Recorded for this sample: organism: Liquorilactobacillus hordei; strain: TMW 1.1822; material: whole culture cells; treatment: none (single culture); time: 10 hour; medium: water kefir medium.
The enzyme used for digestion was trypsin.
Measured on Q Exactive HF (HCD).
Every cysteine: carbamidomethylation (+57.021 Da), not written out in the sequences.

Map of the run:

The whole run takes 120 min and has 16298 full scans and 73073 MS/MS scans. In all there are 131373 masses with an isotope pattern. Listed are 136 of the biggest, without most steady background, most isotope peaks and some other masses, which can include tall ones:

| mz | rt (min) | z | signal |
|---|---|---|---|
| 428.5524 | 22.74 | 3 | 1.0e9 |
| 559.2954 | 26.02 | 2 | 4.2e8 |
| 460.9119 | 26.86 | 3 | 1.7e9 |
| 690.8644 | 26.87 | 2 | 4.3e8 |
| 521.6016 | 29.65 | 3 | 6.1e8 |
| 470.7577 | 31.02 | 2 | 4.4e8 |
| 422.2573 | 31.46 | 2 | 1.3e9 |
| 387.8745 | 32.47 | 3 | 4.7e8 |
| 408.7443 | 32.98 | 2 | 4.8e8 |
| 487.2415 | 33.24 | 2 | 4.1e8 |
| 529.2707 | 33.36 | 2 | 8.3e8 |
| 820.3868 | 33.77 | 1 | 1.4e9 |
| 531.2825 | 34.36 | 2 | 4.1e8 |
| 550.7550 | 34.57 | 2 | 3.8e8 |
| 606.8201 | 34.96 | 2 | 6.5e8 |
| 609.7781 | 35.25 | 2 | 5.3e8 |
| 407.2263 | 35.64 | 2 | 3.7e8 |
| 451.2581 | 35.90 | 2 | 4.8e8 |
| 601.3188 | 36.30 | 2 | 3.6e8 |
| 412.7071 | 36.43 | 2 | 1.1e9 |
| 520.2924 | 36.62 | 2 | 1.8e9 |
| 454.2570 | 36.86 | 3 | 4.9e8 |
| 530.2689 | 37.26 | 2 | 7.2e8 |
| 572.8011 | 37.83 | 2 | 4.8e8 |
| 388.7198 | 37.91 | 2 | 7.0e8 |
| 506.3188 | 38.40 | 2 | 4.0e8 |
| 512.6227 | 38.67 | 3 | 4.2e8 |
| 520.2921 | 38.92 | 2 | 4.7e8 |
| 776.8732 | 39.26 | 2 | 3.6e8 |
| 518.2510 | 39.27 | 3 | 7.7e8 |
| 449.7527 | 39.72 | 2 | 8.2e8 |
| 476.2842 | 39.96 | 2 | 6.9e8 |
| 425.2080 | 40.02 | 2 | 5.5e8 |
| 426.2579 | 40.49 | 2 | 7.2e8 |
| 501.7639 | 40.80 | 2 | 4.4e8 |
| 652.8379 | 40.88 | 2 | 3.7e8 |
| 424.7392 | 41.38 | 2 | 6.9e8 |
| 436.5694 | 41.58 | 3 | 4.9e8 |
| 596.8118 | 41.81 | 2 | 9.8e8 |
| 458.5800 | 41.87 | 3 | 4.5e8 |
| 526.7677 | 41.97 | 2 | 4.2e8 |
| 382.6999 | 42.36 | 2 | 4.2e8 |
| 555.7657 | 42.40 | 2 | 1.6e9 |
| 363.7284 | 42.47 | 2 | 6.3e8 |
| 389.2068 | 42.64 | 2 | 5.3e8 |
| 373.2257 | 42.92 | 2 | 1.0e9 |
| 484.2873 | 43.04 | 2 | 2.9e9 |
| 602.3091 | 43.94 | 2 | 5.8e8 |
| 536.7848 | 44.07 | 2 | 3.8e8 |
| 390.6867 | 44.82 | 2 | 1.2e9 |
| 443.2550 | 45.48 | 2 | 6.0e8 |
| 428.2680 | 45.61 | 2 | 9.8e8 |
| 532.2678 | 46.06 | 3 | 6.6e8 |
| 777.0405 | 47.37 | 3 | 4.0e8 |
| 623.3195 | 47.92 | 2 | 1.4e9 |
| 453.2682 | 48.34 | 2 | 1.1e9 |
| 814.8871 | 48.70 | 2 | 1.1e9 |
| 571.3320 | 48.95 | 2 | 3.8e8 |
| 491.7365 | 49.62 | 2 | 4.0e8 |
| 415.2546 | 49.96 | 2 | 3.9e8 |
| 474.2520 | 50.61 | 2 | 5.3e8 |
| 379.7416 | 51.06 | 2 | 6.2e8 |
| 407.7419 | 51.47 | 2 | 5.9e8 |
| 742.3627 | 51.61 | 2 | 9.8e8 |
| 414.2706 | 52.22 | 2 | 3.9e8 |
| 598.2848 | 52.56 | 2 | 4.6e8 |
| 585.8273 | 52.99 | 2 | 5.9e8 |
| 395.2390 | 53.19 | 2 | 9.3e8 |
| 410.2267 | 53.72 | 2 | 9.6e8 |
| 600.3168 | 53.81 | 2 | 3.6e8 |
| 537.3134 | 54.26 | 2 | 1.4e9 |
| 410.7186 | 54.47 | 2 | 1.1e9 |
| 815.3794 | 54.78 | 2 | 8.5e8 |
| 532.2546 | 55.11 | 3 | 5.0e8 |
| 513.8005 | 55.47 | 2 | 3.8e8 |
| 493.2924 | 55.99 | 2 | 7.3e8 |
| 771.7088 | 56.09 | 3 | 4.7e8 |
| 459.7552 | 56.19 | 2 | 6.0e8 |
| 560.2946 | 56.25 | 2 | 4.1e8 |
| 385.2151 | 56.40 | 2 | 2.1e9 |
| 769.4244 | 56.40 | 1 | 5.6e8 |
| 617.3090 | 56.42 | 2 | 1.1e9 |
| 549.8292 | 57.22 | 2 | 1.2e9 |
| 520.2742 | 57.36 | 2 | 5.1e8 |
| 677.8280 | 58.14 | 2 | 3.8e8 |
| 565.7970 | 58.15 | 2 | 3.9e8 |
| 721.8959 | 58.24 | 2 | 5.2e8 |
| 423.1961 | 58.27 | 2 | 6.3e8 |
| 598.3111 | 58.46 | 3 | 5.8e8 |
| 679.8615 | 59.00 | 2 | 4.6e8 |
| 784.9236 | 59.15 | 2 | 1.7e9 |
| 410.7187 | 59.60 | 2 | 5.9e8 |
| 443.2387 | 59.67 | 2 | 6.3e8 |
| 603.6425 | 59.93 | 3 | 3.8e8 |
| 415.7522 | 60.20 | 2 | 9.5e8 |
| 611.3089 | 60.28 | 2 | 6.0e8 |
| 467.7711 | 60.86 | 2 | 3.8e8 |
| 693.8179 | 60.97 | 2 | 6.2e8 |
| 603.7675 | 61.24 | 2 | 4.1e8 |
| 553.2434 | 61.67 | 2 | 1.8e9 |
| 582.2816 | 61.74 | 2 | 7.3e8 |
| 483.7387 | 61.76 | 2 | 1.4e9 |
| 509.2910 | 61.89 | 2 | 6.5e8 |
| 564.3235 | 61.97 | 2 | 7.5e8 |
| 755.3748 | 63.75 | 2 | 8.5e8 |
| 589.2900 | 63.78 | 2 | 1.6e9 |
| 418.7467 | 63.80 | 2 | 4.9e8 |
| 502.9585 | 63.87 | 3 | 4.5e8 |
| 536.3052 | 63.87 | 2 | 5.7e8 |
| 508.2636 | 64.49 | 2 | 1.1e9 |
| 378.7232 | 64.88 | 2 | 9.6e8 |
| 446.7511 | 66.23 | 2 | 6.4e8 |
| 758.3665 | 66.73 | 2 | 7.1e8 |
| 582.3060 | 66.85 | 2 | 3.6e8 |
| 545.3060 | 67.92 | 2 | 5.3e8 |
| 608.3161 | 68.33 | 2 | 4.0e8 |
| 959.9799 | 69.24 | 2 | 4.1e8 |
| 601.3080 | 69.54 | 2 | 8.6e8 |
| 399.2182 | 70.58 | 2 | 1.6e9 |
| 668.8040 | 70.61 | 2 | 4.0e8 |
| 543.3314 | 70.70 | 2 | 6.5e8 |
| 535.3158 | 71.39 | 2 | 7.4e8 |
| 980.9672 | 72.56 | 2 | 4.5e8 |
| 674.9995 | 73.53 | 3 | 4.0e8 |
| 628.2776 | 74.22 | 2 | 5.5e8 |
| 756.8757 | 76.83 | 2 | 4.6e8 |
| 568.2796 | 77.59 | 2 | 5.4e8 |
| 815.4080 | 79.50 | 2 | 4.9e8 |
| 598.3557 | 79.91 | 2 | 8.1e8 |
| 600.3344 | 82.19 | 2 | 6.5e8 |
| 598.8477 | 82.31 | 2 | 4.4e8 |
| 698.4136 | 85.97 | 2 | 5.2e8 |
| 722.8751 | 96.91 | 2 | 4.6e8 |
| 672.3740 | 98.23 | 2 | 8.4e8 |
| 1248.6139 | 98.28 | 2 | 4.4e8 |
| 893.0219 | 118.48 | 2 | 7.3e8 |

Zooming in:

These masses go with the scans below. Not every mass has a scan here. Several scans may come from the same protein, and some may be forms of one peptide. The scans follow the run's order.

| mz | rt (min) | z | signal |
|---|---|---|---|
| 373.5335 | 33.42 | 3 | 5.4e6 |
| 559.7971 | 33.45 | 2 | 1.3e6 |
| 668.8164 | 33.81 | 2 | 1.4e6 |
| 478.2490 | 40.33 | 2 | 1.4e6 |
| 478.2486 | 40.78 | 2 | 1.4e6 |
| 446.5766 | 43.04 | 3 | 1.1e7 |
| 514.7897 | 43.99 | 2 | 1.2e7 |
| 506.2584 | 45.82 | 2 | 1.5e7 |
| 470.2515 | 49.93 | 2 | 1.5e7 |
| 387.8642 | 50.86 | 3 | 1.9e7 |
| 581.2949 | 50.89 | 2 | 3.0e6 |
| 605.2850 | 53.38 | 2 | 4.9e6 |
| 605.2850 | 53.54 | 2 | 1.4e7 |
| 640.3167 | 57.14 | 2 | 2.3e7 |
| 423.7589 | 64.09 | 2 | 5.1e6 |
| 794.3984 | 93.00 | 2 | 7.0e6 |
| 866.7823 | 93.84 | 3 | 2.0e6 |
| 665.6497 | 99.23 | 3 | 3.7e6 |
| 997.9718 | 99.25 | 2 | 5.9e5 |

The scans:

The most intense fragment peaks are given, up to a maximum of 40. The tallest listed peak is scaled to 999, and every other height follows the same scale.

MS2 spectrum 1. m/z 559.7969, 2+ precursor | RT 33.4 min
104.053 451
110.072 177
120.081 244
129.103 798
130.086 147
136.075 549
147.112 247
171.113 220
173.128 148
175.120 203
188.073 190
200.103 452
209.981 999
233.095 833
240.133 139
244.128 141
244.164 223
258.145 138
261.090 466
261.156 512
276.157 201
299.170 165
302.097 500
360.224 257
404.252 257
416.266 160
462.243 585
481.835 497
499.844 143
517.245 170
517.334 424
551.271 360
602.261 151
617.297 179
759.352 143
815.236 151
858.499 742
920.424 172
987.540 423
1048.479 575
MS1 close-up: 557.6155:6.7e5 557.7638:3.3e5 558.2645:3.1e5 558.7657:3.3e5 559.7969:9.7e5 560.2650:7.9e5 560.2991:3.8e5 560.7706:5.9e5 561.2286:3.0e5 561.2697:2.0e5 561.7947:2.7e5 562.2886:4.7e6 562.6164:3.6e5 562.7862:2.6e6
Match: MENNIIKEK [firm, 99%]
Assigned peaks:
ion	m/z
y1	147.11
y2	276.16
y3	404.25
y4	517.33
y7	858.50
y8	987.54
b2	261.09
b5	602.26
y1-18	129.10
y1-17	130.09
y2-18	258.15
a2	233.10
M immonium	104.05

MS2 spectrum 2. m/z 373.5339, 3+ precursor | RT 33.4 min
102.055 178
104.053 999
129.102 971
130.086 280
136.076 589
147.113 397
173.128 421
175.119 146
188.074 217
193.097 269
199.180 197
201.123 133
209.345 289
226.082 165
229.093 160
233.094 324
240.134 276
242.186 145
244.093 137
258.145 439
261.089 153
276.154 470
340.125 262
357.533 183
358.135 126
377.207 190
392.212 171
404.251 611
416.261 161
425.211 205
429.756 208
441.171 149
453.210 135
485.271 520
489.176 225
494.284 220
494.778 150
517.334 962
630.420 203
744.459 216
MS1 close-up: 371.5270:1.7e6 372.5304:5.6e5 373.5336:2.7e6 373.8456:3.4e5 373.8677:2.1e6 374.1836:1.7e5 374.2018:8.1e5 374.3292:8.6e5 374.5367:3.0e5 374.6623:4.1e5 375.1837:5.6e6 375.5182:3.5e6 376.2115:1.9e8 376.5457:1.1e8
Same neutral mass as scan 1, in a different charge state and at about the same time. Shared peaks include that scan's b2, y1, y2, y3 and y4.
Match: MENNIIKEK [firm, 99%]
Assigned peaks:
ion	m/z
y1	147.11
y2	276.15
y3	404.25
y4	517.33
y5	630.42
y6	744.46
y7^2	429.76
y8^2	494.28
b2	261.09
b4	489.18
y1-18	129.10
y1-17	130.09
y2-18	258.15
y8-18^2	485.27
a2	233.09
int. EN-18	226.08
int. NN	229.09
int. IK	242.19
int. EN	244.09
int. ENN-18	340.13
int. ENN	358.14
E immonium	102.06
M immonium	104.05

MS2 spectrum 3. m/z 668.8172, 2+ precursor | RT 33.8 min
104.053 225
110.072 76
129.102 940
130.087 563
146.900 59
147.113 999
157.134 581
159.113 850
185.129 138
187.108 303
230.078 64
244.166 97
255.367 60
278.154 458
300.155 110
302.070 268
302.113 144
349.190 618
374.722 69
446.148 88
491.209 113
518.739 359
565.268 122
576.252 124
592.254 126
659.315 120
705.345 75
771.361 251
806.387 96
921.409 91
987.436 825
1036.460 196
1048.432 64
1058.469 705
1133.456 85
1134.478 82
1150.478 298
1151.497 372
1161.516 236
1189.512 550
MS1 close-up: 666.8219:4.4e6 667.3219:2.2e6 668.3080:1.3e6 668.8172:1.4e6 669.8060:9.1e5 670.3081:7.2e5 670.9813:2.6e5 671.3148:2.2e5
Match: AIDAERDTDAMK with an M+1 precursor [firm, 99%]
Assigned peaks:
ion	m/z
y1	147.11
y2	278.15
y3	349.19
y5	565.27
y9^2	518.74
y10	1151.50
y10^2	576.25
b2	185.13
b3	300.16
b7	771.36
b9	987.44
b10	1058.47
b11	1189.51
y1-18	129.10
y1-17	130.09
y10-17	1134.48
a2	157.13
a11	1161.52
M immonium	104.05

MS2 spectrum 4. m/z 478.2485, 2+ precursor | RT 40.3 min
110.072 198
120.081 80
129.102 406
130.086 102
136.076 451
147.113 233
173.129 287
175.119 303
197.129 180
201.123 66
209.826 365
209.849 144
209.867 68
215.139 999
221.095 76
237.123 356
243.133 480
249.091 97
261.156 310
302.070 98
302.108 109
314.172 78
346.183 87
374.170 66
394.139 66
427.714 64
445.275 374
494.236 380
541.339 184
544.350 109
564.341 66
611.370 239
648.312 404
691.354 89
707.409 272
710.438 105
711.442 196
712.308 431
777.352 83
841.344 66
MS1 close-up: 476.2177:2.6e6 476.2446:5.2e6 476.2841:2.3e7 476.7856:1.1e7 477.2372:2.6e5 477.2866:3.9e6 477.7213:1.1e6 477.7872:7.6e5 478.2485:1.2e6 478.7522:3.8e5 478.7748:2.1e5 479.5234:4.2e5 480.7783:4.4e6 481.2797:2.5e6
Match: M(ox)TYVAINK [firm, 99%]
Assigned peaks:
ion	m/z
y1	147.11
y2	261.16
y4	445.28
y5	544.35
y6	707.41
b2	249.09
y1-18	129.10
y1-17	130.09
b3-18	394.14
a2	221.10
Y immonium	136.08

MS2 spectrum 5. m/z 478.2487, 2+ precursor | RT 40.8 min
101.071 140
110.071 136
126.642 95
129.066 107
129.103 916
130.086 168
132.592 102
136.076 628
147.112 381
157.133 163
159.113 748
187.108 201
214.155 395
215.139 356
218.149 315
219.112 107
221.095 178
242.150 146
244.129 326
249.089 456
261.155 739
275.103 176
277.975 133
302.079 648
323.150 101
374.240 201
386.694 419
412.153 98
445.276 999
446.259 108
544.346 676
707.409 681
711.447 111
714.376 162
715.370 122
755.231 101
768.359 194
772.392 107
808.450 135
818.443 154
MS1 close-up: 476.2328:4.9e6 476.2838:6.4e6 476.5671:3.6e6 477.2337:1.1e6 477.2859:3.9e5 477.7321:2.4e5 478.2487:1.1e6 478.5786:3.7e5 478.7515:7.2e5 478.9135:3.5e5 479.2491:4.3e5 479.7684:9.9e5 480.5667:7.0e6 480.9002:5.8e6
The same precursor as scan 4 and at about the same time. The peaks in common include that scan's b2, y1, y2, y4, y5 and y6.
Match: M(ox)TYVAINK [firm, 99%]
Assigned peaks:
ion	m/z
y1	147.11
y2	261.16
y3	374.24
y4	445.28
y5	544.35
y6	707.41
y7	808.45
b2	249.09
b3	412.15
y1-18	129.10
y1-17	130.09
y2-17	244.13
a2	221.10
Y immonium	136.08

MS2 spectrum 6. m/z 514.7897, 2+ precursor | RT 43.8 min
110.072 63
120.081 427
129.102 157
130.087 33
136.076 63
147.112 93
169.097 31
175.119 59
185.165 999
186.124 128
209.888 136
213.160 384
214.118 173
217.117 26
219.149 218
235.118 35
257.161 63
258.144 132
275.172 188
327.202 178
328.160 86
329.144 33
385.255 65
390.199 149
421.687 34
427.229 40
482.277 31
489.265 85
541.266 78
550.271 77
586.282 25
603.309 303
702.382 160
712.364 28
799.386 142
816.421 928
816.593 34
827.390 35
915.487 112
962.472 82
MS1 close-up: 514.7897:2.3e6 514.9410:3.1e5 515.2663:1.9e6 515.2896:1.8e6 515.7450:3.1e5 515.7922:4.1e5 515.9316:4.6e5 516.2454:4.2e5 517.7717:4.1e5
Match: LVNVNVDQK [firm, 99%]
Assigned peaks:
ion	m/z
y1	147.11
y2	275.17
y3	390.20
y4	489.27
y5	603.31
y6	702.38
y7	816.42
y8	915.49
b2	213.16
b3	327.20
y1-18	129.10
y1-17	130.09
y2-18	257.16
y2-17	258.14
y5-17	586.28
y7-17	799.39
a2	185.17
int. VN-28	186.12
int. VN	214.12
int. NVN	328.16
int. NVD	329.14
int. VNVN	427.23

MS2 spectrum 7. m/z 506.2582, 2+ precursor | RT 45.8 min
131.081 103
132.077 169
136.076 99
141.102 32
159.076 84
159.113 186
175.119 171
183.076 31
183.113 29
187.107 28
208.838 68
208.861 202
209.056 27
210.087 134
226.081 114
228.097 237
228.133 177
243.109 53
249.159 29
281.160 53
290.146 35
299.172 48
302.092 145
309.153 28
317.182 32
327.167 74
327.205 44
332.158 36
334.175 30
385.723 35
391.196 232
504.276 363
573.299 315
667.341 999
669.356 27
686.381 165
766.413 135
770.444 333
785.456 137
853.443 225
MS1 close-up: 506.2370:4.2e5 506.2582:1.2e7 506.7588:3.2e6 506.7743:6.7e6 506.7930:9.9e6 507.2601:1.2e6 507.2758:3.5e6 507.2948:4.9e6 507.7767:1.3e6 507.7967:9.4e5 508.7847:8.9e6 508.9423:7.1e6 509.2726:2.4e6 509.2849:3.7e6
Match: GTSVYLTDR [firm, 99%]
Assigned peaks:
ion	m/z
y1	175.12
y2	290.15
y3	391.20
y4	504.28
y5	667.34
y5^2	334.18
y6	766.41
y7	853.44
b2	159.08
b3-18	228.10
b4-18	327.17
a2	131.08
int. SV-28	159.11
int. SV	187.11
Y immonium	136.08
Another precursor seems to contribute: GAVVLPNGTGK, 2+, precursor 506.79. Ions: b3 228.13, b4 327.21, y6 573.30, y7 686.38, y8 785.46

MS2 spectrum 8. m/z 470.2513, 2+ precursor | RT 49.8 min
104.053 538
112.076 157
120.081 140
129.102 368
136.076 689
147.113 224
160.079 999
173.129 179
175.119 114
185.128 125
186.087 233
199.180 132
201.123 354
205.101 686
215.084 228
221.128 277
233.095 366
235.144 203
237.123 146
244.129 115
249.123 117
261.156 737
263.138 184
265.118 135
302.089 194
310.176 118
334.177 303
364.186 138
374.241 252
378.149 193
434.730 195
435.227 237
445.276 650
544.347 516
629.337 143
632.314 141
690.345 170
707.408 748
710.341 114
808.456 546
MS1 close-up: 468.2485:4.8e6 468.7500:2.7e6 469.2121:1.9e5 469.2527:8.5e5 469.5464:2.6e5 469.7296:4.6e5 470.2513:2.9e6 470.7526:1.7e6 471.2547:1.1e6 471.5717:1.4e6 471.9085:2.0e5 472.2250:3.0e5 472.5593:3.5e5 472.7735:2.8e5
Relative to scan 4, this peptide measures about 15.99 Da lighter. Shared peaks include scan 4's y1, y2, y4, y5 and y6. Shifted by that mass: that scan's b2 to 233.10.
Match: MTYVAINK [firm, 99%]
Assigned peaks:
ion	m/z
y1	147.11
y2	261.16
y3	374.24
y4	445.28
y5	544.35
y6	707.41
y7	808.46
b2	233.10
y1-18	129.10
y2-17	244.13
b2-18	215.08
b3-18	378.15
a2	205.10
int. AI	185.13
int. YV-28	235.14
int. TY-28	237.12
int. YV	263.14
int. TY	265.12
int. YVA	334.18
int. TYV	364.19
int. TYVA	435.23
M immonium	104.05
Y immonium	136.08

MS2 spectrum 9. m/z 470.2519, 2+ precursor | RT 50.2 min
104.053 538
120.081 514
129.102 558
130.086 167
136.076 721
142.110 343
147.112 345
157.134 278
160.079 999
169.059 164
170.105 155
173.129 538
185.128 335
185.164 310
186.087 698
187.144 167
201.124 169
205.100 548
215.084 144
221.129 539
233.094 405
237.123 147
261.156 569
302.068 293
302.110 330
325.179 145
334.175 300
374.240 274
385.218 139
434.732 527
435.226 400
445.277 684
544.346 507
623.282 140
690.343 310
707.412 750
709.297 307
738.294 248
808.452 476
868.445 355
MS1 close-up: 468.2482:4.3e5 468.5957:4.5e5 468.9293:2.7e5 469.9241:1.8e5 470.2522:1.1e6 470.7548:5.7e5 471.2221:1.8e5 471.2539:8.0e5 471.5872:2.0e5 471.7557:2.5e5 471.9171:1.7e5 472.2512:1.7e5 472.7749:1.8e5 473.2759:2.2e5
The same precursor as scan 8 and at about the same time. Shared peaks include that scan's b2, y1, y2, y3, y4, y5, y6 and y7.
Match: MTYVAINK [firm, 99%]
Assigned peaks:
ion	m/z
y1	147.11
y2	261.16
y3	374.24
y4	445.28
y5	544.35
y6	707.41
y7	808.45
b2	233.09
y1-18	129.10
y1-17	130.09
b2-18	215.08
a2	205.10
int. YVA	334.18
int. TYVA	435.23
M immonium	104.05
Y immonium	136.08

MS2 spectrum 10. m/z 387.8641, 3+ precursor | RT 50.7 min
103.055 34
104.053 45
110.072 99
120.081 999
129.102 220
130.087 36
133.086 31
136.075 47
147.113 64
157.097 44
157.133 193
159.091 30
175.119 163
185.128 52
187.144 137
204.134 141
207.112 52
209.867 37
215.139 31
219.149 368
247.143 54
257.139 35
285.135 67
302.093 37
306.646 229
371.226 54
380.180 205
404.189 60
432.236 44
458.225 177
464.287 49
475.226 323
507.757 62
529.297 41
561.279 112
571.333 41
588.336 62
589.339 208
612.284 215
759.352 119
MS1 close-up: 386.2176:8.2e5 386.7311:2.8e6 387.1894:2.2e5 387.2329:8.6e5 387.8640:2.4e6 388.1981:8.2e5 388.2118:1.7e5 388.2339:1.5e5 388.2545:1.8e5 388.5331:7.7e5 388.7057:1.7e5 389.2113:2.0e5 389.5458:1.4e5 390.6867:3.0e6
Match: FVGVFHANDR [firm, 99%]
Assigned peaks:
ion	m/z
y1	175.12
y3	404.19
y4	475.23
y5	612.28
y5^2	306.65
y6	759.35
y6^2	380.18
y8^2	458.23
y9^2	507.76
b2	247.14
a2	219.15
int. VG-28	129.10
int. VG	157.10
int. FH-28	257.14
int. FH	285.14
H immonium	110.07
F immonium	120.08

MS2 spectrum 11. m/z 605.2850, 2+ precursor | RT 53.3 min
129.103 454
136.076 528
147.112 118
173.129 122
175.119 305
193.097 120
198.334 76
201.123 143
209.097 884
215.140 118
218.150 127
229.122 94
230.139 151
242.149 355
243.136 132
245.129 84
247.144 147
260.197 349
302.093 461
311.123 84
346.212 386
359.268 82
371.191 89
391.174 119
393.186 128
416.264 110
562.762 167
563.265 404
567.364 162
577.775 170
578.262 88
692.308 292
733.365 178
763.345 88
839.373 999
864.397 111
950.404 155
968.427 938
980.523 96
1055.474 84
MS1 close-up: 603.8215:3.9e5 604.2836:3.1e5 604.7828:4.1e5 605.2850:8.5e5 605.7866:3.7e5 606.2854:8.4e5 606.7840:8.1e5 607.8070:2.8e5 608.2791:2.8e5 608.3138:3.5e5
Match: GAIEFEDTEAK [firm, 99%]
Assigned peaks:
ion	m/z
y1	147.11
y2	218.15
y5	563.27
y6	692.31
y7	839.37
y8	968.43
b3	242.15
b4	371.19
y1-18	129.10
y2-17	201.12
y8-18	950.40

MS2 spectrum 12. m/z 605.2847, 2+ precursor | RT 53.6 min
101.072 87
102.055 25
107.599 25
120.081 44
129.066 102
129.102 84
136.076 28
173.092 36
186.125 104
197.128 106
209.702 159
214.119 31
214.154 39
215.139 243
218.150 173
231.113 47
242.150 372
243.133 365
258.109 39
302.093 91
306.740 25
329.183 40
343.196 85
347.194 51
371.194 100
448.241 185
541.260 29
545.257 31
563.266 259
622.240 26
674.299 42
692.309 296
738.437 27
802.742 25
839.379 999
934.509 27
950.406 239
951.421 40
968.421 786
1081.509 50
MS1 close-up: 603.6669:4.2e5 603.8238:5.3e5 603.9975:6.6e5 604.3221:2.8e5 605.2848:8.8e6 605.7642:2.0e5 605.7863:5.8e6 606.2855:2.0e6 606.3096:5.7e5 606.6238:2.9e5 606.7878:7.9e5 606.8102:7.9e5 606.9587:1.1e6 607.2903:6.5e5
Same precursor as scan 11 and at about the same time. The peaks in common include that scan's b3, b4, y2, y5, y6, y7 and y8.
Match: GAIEFEDTEAK [firm, 99%]
Assigned peaks:
ion	m/z
y2	218.15
y3	347.19
y4	448.24
y5	563.27
y6	692.31
y7	839.38
y8	968.42
y9	1081.51
y9^2	541.26
b2	129.07
b3	242.15
b4	371.19
y1-18	129.10
y3-18	329.18
y5-18	545.26
y6-18	674.30
y8-18	950.41
a2	101.07
a3	214.15
a4	343.20
int. IE-28	215.14
int. IE	243.13
E immonium	102.06
F immonium	120.08

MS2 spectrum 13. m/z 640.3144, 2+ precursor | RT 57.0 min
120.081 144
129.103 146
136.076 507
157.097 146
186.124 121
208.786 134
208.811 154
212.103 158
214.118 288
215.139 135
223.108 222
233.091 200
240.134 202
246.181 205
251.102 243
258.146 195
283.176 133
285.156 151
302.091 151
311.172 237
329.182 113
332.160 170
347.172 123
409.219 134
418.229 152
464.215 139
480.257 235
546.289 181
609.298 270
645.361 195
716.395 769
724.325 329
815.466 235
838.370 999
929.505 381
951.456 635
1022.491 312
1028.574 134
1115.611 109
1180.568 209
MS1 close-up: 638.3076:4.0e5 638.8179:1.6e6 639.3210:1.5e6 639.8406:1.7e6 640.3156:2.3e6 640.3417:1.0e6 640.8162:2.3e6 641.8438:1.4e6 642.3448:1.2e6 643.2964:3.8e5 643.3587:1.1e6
Match: VGTALNDEAFSR [firm, 99%]
Assigned peaks:
ion	m/z
y3	409.22
y4	480.26
y5	609.30
y6	724.33
y7	838.37
y8	951.46
y9	1022.49
y11	1180.57
b2	157.10
b3	258.15
b4	329.18
b3-18	240.13
b4-18	311.17
a2	129.10
F immonium	120.08
Another precursor seems to contribute: YSVNVAVQGDVK, 2+, precursor 639.84. Ions: y2 246.18, b2 251.10, y4 418.23, b4 464.22, y5 546.29, y6 645.36, y7 716.40, y8 815.47, y9 929.51, y10 1028.57, y11 1115.61

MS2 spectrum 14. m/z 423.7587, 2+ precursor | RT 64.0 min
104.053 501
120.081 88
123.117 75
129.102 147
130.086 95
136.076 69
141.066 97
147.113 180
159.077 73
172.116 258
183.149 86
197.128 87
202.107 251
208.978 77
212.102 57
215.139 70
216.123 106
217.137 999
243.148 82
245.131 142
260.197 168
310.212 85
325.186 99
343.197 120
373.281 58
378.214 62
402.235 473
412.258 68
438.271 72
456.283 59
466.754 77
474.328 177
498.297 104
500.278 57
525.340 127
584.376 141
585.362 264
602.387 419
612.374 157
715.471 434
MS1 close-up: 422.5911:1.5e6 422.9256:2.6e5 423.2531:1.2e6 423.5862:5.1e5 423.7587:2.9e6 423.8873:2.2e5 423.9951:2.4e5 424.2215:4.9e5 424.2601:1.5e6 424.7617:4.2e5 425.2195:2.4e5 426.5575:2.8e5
Match: MLQTILK [firm, 99%]
Assigned peaks:
ion	m/z
y1	147.11
y2	260.20
y3	373.28
y4	474.33
y5	602.39
y6	715.47
b2	245.13
y1-18	129.10
y1-17	130.09
y5-18	584.38
y5-17	585.36
a2	217.14
int. TI-18	197.13
int. TI	215.14
int. LQT-18	325.19
int. LQT	343.20
int. LQTI	456.28
M immonium	104.05
Another precursor seems to contribute: KSPVIMPIPGTK, 3+, precursor 423.25. Ions: y4 402.24, b4 412.26, b5 525.34, y6 612.37

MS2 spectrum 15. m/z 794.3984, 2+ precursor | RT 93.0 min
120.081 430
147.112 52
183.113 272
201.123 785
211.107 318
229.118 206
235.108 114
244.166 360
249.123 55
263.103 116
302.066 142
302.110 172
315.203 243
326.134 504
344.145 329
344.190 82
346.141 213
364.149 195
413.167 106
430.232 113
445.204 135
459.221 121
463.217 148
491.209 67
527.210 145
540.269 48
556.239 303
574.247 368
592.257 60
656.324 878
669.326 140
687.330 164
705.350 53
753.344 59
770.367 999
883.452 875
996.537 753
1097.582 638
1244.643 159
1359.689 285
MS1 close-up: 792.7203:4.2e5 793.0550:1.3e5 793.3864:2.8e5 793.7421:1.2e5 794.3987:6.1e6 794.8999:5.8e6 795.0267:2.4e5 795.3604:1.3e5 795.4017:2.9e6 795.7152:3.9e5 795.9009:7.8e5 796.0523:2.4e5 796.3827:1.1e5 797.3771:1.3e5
Match: EVDFTLLNPEDAPK [firm, 99%]
Assigned peaks:
ion	m/z
y1	147.11
y2	244.17
y3	315.20
y4	430.23
y6	656.32
y7	770.37
y8	883.45
y9	996.54
y10	1097.58
y11	1244.64
y12	1359.69
b2	229.12
b3	344.15
b4	491.21
b5	592.26
b6	705.35
y7-17	753.34
b2-18	211.11
b3-18	326.13
b5-18	574.25
b6-18	687.33
a2	201.12
a4	463.22
int. DF-28	235.11
int. FT	249.12
int. DF	263.10
int. DFT-18	346.14
int. DFT	364.15
int. PEDA	413.17
F immonium	120.08

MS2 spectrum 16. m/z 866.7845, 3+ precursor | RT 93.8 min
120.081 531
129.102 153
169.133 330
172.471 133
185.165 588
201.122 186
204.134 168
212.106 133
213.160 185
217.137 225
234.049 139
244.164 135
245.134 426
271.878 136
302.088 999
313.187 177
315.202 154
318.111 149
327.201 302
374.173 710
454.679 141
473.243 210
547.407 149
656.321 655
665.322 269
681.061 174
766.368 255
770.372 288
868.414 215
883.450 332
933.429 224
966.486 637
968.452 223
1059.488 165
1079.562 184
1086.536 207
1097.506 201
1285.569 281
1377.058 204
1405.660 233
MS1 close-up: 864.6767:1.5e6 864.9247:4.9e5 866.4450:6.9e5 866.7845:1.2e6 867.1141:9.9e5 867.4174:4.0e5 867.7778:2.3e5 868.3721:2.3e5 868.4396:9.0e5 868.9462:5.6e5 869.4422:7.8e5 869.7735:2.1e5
Match: LVNVNVDQKEVDFTLLNPEDAPK with an M+1 precursor [good, 85%]
Assigned peaks:
ion	m/z
y2	244.16
y3	315.20
y6	656.32
y7	770.37
y8	883.45
y19^2	1086.54
b2	213.16
b3	327.20
y1-18	129.10
y10-18	1079.56
a2	185.17
int. VNV	313.19
F immonium	120.08

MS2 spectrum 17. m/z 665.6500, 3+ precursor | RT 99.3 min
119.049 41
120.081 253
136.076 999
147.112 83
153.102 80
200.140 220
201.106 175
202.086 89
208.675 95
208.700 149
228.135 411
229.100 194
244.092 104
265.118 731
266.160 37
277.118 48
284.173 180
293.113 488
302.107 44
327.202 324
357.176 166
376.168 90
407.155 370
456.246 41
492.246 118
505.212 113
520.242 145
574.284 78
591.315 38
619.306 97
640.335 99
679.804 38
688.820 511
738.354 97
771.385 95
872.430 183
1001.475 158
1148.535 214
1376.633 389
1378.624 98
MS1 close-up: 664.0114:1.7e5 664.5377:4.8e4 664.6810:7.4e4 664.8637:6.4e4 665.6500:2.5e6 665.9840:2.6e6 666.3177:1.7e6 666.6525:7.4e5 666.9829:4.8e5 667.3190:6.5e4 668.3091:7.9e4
Match: YENLVPMFETMNELHK [firm, 99%]
Assigned peaks:
ion	m/z
y1	147.11
y2	284.17
y5	640.34
y6	771.39
y7	872.43
y8	1001.48
y9	1148.54
y11	1376.63
y11^2	688.82
y12^2	738.35
b2	293.11
b3	407.16
b4	520.24
b5	619.31
y2-18	266.16
y11-18^2	679.80
a2	265.12
a4	492.25
a5	591.32
int. NL-28	200.14
int. PM-28	201.11
int. NL	228.14
int. PM	229.10
int. EN	244.09
int. FE	277.12
int. NLV	327.20
int. ENL	357.18
int. PMF	376.17
int. ENLV	456.25
int. PMFE	505.21
F immonium	120.08
Y immonium	136.08

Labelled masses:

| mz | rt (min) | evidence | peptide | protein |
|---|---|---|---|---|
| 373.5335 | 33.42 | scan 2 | MENNIIKEK | rnr |
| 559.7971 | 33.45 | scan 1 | MENNIIKEK | rnr |
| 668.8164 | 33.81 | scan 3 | AIDAERDTDAMK with an M+1 precursor | rnr |
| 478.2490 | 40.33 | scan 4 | M(ox)TYVAINK | rnr |
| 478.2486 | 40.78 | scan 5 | M(ox)TYVAINK | rnr |
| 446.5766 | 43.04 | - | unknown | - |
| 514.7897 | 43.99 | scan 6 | LVNVNVDQK | rnr |
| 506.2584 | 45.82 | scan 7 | GTSVYLTDR | rnr |
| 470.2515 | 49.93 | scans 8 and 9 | MTYVAINK | rnr |
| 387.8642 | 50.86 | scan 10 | FVGVFHANDR | rnr |
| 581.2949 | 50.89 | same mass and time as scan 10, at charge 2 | FVGVFHANDR | rnr |
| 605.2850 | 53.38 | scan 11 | GAIEFEDTEAK | rnr |
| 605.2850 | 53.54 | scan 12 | GAIEFEDTEAK | rnr |
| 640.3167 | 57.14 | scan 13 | VGTALNDEAFSR | rnr |
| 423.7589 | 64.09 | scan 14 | MLQTILK | rnr |
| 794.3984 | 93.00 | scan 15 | EVDFTLLNPEDAPK | rnr |
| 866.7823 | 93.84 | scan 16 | LVNVNVDQKEVDFTLLNPEDAPK with an M+1 precursor | rnr |
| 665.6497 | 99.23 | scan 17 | YENLVPMFETMNELHK | rnr |
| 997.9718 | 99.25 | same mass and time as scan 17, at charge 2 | YENLVPMFETMNELHK | rnr |

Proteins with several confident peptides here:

- Scans 1, 2, 3, 4, 5, 6, 7, 8, 9, 10, 11, 12, 13, 14, 15, 16 and 17: 12 peptides of Ribonuclease R (rnr, A0A3S6QMY6, Liquorilactobacillus hordei). These scans cover residues 1-9, 74-83, 309-329, 382-389, 402-417, 427-437, 521-527, 619-630 and 705-727 of its 781 residues.